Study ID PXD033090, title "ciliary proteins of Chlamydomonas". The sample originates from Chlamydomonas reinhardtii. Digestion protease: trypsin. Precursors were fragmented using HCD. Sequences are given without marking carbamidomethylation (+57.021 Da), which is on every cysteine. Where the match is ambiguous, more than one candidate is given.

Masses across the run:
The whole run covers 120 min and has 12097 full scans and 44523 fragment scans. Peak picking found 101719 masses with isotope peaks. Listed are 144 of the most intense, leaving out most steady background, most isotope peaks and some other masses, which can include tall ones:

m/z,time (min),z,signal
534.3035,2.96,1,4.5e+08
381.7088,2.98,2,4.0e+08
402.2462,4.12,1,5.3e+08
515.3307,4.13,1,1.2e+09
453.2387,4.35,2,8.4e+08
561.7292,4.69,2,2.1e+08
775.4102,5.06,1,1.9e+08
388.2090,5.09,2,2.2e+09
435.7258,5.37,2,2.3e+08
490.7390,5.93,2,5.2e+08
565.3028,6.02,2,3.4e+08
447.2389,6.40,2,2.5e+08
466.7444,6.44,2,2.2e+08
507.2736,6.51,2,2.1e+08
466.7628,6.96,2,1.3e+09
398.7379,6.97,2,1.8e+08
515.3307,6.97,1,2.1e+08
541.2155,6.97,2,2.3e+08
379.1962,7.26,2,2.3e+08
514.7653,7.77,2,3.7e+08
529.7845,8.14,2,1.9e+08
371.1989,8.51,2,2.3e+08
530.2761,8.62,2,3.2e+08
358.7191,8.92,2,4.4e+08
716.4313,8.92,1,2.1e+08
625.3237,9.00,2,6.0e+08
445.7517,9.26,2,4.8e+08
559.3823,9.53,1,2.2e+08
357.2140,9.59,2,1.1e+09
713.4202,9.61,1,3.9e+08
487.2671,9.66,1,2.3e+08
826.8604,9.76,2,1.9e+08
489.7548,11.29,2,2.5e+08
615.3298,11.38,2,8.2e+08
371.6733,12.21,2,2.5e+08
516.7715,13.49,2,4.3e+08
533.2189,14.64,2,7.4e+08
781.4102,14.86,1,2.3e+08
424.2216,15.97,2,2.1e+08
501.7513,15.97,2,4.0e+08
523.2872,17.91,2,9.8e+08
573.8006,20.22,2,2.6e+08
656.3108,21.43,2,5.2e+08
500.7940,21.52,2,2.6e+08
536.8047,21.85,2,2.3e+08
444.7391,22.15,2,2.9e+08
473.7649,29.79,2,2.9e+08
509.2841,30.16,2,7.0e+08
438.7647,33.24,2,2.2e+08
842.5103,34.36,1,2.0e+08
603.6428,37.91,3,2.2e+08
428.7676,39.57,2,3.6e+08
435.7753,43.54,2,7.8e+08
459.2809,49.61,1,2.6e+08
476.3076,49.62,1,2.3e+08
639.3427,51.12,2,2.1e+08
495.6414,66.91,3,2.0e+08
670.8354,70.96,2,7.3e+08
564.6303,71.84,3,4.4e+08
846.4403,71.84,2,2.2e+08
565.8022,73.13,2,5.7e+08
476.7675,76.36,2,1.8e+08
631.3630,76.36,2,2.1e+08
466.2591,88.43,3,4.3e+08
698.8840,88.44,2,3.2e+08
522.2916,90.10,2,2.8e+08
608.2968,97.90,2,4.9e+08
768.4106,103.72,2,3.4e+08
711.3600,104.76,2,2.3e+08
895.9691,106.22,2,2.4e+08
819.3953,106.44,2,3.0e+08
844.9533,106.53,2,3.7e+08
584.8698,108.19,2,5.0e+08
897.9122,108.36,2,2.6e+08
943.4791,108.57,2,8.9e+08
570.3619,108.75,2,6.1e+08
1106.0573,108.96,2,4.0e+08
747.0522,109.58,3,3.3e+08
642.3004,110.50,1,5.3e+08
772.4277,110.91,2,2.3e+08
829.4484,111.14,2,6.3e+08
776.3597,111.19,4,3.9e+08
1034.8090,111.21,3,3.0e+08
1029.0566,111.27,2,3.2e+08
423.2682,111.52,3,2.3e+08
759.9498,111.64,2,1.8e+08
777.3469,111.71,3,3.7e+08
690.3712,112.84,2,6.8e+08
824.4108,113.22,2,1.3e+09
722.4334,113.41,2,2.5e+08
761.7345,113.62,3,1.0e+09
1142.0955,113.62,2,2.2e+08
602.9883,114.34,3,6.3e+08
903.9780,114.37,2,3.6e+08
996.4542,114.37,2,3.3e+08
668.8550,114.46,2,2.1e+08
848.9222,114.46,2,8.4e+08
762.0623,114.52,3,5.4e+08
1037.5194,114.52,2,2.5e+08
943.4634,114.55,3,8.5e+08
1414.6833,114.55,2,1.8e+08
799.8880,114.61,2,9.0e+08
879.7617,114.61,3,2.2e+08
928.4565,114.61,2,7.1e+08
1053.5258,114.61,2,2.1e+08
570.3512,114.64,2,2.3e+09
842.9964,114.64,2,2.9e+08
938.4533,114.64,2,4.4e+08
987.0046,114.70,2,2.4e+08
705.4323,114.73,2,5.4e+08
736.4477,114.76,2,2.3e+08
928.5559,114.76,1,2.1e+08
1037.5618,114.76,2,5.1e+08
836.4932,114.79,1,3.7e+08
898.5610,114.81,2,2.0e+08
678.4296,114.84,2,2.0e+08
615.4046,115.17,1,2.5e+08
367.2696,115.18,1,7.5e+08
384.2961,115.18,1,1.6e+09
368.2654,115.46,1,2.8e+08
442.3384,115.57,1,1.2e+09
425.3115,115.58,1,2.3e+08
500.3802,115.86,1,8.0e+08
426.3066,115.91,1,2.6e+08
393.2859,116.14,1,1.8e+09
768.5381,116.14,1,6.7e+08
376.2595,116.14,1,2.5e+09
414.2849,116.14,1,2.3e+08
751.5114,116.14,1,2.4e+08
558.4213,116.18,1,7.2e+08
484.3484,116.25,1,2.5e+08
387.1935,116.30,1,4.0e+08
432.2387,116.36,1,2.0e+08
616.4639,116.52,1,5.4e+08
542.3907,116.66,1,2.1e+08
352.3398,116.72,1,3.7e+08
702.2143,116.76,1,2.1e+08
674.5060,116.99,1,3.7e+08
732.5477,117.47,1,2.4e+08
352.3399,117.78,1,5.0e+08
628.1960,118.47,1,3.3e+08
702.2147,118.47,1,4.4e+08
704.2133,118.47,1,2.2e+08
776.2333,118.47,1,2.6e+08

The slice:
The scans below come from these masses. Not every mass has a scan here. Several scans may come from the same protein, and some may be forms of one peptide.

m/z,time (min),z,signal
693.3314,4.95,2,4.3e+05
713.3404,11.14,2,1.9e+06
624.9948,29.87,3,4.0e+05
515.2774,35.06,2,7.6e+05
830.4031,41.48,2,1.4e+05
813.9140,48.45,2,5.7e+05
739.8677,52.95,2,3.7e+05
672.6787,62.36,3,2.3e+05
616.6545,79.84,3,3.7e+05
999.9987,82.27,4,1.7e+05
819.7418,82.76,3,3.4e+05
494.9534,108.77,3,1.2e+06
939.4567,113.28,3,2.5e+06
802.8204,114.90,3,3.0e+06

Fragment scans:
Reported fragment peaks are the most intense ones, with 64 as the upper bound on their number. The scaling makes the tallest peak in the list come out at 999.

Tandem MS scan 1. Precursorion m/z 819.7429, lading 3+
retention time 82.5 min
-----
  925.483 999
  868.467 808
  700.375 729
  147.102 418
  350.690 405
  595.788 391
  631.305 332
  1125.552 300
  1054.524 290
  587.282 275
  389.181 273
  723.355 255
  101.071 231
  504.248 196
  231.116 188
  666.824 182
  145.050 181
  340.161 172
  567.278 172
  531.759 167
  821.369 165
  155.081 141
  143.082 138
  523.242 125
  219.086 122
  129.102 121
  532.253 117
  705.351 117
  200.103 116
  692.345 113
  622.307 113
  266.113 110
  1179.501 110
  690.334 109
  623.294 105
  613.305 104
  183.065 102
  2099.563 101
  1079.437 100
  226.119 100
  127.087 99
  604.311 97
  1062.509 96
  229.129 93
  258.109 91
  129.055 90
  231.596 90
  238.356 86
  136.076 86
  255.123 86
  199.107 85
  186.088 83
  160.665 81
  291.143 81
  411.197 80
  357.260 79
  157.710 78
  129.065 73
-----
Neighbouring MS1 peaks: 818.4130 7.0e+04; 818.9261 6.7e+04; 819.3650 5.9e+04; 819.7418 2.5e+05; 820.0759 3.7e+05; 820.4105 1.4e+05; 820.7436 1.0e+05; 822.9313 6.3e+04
Ion assignments:
- 101.071: a1
- 127.087: int(PG-CO)
- 129.065: int(AG)
- 143.082: int(AA)
- 155.081: int(PG)
- 186.088: b2
- 199.107: int(TP)
- 200.103: int(QA)
- 226.119: int(GPA)
- 258.109: int(AEG)
- 340.161: int(PGGQ)
- 350.690: y8++
- 411.197: int(PGGQA)
- 504.248: y6
- 523.242: b10-NH3++
- 531.759: b10++
- 567.278: b11++
- 595.788: b12++
- 622.307: b5
- 631.305: b13++
- 666.824: b14++
- 700.375: y8
- 705.351: b6-H2O
- 723.355: b6
- 868.467: y10
- 925.483: y11
- 1054.524: y12
- 1062.509: b10
- 1125.552: y13
Peptide: QGWHLTPGGQAGAAAEGPAPVASGGGR
Conf.: 0.99

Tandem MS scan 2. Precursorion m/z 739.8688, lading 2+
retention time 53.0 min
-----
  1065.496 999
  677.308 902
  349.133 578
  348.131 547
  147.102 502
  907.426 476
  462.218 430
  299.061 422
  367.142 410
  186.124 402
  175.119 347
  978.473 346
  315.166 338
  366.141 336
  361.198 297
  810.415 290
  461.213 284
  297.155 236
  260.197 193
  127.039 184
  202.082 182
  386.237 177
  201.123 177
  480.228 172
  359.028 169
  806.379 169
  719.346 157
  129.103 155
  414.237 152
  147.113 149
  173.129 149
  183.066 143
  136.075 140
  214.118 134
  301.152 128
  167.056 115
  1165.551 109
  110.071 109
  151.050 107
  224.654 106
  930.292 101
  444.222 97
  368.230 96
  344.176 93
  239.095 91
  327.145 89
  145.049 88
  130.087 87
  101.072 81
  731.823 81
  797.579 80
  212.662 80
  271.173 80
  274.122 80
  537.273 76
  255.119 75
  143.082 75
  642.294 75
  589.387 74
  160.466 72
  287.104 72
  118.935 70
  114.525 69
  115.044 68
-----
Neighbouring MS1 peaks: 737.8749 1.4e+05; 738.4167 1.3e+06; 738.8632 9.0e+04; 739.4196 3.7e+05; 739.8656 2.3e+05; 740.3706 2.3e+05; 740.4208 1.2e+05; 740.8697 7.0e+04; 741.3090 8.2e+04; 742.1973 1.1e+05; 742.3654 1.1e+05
Ion assignments:
- 173.129: a2
- 175.119: y1
- 201.123: b2
- 297.155: b3-H2O
- 301.152: int(SNV)
- 315.166: b3
- 361.198: y2
- 386.237: a4
- 414.237: b4
- 719.346: y6
- 806.379: y7
- 907.426: y8
- 978.473: y9
- 1065.496: y10
Peptide: LSNVSATSSAAEWR
Conf.: 0.99

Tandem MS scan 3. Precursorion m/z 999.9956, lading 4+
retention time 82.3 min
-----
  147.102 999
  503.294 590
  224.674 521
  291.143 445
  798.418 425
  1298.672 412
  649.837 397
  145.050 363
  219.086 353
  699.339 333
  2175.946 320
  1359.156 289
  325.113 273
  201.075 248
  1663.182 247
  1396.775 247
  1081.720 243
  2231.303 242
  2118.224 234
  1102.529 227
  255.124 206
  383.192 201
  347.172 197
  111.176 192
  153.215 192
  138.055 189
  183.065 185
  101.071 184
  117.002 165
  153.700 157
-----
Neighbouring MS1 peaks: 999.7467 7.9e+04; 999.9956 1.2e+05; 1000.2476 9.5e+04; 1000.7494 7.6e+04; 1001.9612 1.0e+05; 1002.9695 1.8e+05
Ion assignments:
- 101.071: imm(Q)
- 503.294: y5
- 649.837: y14++
- 699.339: b6
- 798.418: b7
- 1102.529: y21++
- 1298.672: y14
Peptide: LHDVYAVGPAQQQQQQQQQQQQHPPGGVSVSDAASVR at M+2
Conf.: 0.45

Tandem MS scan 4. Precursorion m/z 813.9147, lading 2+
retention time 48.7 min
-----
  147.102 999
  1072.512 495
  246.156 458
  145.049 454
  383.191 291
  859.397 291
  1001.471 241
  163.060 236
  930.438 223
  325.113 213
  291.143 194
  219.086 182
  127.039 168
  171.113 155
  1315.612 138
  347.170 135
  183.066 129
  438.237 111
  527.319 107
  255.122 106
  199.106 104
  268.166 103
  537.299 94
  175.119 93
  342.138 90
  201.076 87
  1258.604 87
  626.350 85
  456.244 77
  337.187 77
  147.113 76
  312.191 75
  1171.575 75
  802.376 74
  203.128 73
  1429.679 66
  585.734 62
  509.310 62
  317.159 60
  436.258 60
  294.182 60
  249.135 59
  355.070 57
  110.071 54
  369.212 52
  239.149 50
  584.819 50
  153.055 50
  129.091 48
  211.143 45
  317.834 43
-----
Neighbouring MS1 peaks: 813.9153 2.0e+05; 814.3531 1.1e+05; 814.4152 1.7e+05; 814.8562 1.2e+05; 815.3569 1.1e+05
Ion assignments:
- 171.113: a2
- 175.119: y1
- 199.106: b2
- 246.156: y2
- 268.166: int(PLG)
- 294.182: b3-H2O
- 312.191: b3
- 369.212: b4
- 438.237: b5-H2O
- 456.244: b5
- 537.299: b6-H2O
- 626.350: b7
- 802.376: y10
- 859.397: y11
- 930.438: y12
- 1001.471: y13
- 1072.512: y14
- 1171.575: y15
- 1258.604: y16
- 1315.612: y17
Peptide: TPLGSVAAAGGGAGAGADAR
Conf.: 0.99

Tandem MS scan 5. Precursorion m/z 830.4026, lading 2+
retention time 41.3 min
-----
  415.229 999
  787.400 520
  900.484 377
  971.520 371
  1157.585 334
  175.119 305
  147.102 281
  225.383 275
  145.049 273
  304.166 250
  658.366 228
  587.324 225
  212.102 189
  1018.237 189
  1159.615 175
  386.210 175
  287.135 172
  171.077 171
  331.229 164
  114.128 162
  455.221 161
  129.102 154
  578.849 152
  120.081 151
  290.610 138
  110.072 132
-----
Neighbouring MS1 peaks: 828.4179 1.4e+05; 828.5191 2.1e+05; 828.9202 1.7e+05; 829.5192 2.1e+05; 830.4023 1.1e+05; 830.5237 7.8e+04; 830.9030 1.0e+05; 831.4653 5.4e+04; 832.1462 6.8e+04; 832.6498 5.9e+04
Ion assignments:
- 171.077: b2-H2O
- 175.119: y1
- 587.324: y7
- 658.366: y8
- 787.400: y9
- 900.484: y10
- 971.520: y11
- 1157.585: y13
Peptide: TSAGGEGEAIEAGGAVAGR
Conf.: 0.90

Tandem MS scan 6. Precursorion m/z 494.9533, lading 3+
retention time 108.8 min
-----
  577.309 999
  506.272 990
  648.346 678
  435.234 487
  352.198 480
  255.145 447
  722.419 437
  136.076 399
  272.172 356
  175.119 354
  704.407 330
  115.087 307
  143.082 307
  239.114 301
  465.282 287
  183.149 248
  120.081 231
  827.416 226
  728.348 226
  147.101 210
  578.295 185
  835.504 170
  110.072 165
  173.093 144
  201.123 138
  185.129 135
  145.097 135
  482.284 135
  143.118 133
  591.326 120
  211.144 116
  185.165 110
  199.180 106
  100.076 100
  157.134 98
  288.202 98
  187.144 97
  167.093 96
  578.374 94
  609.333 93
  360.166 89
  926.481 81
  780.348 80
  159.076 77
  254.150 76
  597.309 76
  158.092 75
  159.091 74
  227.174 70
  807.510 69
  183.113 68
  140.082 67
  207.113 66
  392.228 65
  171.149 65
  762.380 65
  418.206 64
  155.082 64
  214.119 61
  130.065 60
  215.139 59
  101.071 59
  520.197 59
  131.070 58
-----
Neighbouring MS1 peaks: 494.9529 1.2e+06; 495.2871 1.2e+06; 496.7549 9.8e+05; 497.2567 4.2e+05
Ion assignments:
- 110.072: imm(H)
- 115.087: int(AA-CO)
- 136.076: imm(Y)
- 143.082: int(AA)
- 157.134: int(LA-CO)
- 158.092: y1-NH3
- 175.119: y1
- 183.113: int(LS-H2O)
- 185.129: int(LA)
- 199.180: int(LL-CO)
- 201.123: int(LS)
- 214.119: int(AAA)
- 227.174: int(LL)
- 239.114: b2
- 255.145: y2-NH3
- 272.172: y2
- 352.198: b3
- 418.206: y3-NH3
- 435.234: y3
- 465.282: b4
- 506.272: y4
- 577.309: y5
- 648.346: y6
- 704.407: b7-H2O
- 722.419: b7
- 807.510: a8
- 835.504: b8
Peptide: THLLLSGLAAAYPR
Conf.: 0.99
Further peaks fit a co-eluting peptide: ATLSALVVMDVHAR [z=3] - b2 173.093, y4 482.284, y5 597.309, y6 728.348, y7 827.416, y8 926.481

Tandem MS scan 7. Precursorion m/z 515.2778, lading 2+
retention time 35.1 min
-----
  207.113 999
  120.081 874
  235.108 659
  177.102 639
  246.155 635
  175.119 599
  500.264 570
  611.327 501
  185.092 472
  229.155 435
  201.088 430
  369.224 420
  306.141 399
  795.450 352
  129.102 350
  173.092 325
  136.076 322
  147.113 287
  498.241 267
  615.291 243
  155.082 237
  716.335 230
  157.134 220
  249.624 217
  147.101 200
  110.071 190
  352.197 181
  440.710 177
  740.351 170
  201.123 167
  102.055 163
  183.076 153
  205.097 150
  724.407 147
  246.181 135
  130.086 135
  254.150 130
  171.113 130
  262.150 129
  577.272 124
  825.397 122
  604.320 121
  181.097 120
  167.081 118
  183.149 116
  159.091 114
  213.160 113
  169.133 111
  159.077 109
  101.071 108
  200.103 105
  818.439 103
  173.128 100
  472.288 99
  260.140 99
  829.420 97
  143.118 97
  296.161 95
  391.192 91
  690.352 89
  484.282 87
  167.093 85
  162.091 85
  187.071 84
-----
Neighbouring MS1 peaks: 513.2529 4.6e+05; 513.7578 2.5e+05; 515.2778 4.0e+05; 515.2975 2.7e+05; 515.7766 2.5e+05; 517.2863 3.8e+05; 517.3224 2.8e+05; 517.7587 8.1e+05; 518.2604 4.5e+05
Ion assignments:
- 110.071: imm(H)
- 120.081: imm(F)
- 175.119: y1
- 207.113: a2
- 235.108: b2
- 246.155: y2
- 249.624: y4++
- 306.141: b3
- 498.241: y4
- 611.327: y5
- 724.407: y6
- 795.450: y7
Peptide: SFAILHDAR
Conf.: 0.99
Further peaks fit a co-eluting peptide: EALTDMPPR [z=2] - b2 201.088, y3 369.224, y4 500.264, y5 615.291, y6 716.335, y7 829.420

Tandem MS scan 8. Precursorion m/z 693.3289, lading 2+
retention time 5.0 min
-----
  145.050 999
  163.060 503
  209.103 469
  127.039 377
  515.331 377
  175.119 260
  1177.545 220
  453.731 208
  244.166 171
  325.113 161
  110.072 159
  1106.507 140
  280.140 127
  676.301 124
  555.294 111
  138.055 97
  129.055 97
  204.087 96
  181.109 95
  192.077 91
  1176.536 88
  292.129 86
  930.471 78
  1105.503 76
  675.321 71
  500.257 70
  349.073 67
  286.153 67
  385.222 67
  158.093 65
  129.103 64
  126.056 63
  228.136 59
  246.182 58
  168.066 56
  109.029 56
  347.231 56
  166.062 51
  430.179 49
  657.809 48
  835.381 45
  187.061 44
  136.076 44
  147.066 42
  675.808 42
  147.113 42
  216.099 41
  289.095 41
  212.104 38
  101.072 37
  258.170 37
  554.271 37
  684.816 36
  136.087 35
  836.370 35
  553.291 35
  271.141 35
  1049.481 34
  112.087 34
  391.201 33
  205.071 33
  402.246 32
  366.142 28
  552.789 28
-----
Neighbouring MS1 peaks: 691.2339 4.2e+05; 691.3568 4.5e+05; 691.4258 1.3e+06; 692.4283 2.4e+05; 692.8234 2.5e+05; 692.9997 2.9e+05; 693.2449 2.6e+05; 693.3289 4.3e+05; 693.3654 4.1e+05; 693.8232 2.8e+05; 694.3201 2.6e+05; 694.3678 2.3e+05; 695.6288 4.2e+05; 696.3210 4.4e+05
Ion assignments:
- 110.072: imm(H)
- 112.087: imm(R-NH3)
- 136.076: imm(Y)
- 158.093: y1-NH3
- 175.119: y1
- 181.109: a2
- 209.103: b2
- 271.141: int(GGGV)
- 280.140: b3
- 500.257: y4
- 1105.503: y11
- 1106.507: y11 iso1
- 1176.536: y12
- 1177.545: y12 iso1
Peptide: AHAGGGVGYDTHSR at M+1
Conf.: 0.50

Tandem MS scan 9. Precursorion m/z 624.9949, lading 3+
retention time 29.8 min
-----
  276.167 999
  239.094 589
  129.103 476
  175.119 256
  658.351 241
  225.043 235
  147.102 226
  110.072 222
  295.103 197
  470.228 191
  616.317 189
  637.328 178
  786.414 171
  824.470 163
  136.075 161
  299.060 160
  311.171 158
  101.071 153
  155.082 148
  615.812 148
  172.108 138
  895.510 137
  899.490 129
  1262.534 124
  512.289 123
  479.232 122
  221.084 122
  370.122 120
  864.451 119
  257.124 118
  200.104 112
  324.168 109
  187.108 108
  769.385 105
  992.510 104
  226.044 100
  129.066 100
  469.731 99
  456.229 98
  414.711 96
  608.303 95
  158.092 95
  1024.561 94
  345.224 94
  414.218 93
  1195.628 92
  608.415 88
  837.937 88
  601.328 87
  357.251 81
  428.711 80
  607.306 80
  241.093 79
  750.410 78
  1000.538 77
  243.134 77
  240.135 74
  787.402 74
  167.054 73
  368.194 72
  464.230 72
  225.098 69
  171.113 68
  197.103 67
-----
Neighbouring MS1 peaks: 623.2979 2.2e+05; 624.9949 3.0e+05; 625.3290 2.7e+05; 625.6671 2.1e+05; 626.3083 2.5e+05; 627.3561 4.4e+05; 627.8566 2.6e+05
Ion assignments:
- 101.071: a1
- 110.072: imm(H)
- 158.092: y1-NH3
- 172.108: a2
- 175.119: y1
- 200.104: b2
- 257.124: b3
- 276.167: y2
- 324.168: int(VSH)
- 428.711: b9-NH3++
- 479.232: b10-NH3++
- 601.328: y5
- 658.351: y6
- 769.385: y7-NH3
- 786.414: y7
- 864.451: y17-NH3++
- 899.490: y8
- 1000.538: y9
Peptide: QAGVSHVGHTLQGPIDTR
Conf.: 0.99

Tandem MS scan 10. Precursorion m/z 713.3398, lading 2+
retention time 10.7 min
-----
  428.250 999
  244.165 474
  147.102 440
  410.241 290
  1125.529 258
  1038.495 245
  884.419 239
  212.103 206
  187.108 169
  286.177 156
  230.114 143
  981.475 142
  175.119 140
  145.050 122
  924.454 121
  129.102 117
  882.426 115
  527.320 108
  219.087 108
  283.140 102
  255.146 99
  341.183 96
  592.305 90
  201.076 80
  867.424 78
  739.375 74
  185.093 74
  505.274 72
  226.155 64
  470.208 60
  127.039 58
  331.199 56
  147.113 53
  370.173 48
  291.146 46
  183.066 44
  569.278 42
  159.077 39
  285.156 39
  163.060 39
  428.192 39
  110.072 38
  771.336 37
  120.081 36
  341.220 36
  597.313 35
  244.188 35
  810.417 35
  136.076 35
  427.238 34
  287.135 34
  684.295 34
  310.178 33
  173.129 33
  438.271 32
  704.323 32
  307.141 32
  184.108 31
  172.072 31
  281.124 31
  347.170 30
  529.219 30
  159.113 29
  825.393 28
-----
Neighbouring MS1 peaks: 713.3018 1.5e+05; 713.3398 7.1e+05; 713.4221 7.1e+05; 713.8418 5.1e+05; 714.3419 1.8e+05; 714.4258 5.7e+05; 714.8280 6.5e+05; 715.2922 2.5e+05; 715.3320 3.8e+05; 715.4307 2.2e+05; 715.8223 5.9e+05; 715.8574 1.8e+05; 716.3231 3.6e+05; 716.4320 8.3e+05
Ion assignments:
- 120.081: imm(F)
- 172.072: int(GGG)
- 175.119: y1
- 212.103: b3-H2O
- 230.114: b3
- 283.140: b4-H2O
- 370.173: b5-H2O
- 505.274: y5
- 592.305: y6
- 739.375: y7
- 810.417: y8
- 867.424: y9
- 924.454: y10
- 981.475: y11
- 1038.495: y12
- 1125.529: y13
Peptide: AGTASGGGGAFSGTATR
Conf.: 0.99

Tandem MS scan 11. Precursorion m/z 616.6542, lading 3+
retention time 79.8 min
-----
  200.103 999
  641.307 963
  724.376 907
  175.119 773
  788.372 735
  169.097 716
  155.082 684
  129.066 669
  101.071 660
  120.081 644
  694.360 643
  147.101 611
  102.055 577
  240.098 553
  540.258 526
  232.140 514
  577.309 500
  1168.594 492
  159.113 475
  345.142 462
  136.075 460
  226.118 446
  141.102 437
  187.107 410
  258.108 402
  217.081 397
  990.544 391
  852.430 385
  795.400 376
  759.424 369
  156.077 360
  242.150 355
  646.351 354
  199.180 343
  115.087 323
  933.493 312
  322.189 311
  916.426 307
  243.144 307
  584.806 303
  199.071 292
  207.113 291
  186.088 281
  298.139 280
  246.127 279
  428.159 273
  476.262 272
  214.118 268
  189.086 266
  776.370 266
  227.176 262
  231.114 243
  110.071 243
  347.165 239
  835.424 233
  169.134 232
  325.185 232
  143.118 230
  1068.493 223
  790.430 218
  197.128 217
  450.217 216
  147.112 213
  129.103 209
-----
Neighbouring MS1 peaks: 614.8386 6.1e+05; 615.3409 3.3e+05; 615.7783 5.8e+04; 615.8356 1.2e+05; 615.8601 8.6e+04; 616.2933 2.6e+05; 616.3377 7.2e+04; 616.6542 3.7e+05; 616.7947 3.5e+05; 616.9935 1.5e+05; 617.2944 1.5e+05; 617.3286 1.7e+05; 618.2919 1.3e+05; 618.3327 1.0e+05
Ion assignments:
- 101.071: a2
- 110.071: imm(H)
- 129.066: b2
- 136.075: imm(Y)
- 175.119: y1
- 200.103: b3
- 214.118: int(AAA)
- 226.118: int(PAG)
- 232.140: y2
- 347.165: y3
- 584.806: y10++
- 694.360: y6
- 795.400: y7
- 1168.594: y10
Peptide: GAAAPAGPSPYLTPLHDGR
Conf.: 0.90

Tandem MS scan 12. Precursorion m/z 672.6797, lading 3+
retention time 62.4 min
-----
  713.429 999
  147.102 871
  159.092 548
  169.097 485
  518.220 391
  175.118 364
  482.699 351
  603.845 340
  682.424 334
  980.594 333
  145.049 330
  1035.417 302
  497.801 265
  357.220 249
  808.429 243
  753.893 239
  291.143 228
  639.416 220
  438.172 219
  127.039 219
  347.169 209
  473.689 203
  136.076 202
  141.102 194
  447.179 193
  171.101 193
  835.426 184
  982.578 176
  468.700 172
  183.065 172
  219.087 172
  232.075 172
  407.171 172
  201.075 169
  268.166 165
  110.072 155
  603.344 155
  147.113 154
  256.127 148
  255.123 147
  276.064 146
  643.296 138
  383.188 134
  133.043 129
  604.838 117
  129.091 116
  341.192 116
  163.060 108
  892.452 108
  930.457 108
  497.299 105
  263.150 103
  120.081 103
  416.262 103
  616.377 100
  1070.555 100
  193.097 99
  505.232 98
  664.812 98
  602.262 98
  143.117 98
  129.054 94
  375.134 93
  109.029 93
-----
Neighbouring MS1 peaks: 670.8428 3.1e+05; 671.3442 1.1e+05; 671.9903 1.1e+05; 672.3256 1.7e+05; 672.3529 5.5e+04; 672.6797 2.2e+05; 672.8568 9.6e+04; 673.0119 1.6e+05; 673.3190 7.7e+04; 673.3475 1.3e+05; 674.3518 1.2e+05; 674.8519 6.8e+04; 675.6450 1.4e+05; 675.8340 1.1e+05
Ion assignments:
- 110.072: imm(H)
- 175.118: y1
- 268.166: int(PAV)
- 357.220: y7++
- 416.262: y4
- 438.172: b10-H2O++
- 447.179: b10++
- 473.689: b11-H2O++
- 482.699: b11++
- 518.220: b12++
- 602.262: b14++
- 616.377: y6
- 713.429: y7
- 892.452: b20++
- 980.594: y10
- 1035.417: b12
Peptide: SGASHGHDGSAAPAVPSLAIGR at M+1
Conf.: 0.90

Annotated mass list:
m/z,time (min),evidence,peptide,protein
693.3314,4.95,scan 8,AHAGGGVGYDTHSR at M+1 (uncertain),"VIT domain-containing protein (A0A2K3DQQ3), if the peptide is right"
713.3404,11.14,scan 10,AGTASGGGGAFSGTATR,VIT domain-containing protein (A0A2K3DQQ3)
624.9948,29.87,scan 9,QAGVSHVGHTLQGPIDTR,VIT domain-containing protein (A0A2K3DQQ3)
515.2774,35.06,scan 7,SFAILHDAR,VIT domain-containing protein (A0A2K3DQQ3)
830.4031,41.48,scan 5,TSAGGEGEAIEAGGAVAGR,VIT domain-containing protein (A0A2K3DQQ3)
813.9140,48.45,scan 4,TPLGSVAAAGGGAGAGADAR,VIT domain-containing protein (A0A2K3DQQ3)
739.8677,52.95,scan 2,LSNVSATSSAAEWR,VIT domain-containing protein (A0A2K3DQQ3)
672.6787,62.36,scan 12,SGASHGHDGSAAPAVPSLAIGR at M+1,VIT domain-containing protein (A0A2K3DQQ3)
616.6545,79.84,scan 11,GAAAPAGPSPYLTPLHDGR,VIT domain-containing protein (A0A2K3DQQ3)
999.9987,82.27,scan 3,LHDVYAVGPAQQQQQQQQQQQQHPPGGVSVSDAASVR at M+2 (only a guess),"VIT domain-containing protein (A0A2K3DQQ3), if the peptide is right"
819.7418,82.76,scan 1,QGWHLTPGGQAGAAAEGPAPVASGGGR,VIT domain-containing protein (A0A2K3DQQ3)
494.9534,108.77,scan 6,THLLLSGLAAAYPR,VIT domain-containing protein (A0A2K3DQQ3)
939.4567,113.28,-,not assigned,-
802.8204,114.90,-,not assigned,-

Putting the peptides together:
- Scans 1, 2, 4, 5, 6, 7, 9, 10, 11 and 12: 10 peptides of VIT domain-containing protein (CHLRE_06g297800v5, A0A2K3DQQ3). These scans cover residues 102-119, 128-146, 676-695, 793-809, 1017-1043, 1114-1141, 1154-1175, 1516-1529 and 2449-2462 of its 2699 residues. Scans 3 and 8 may belong here too.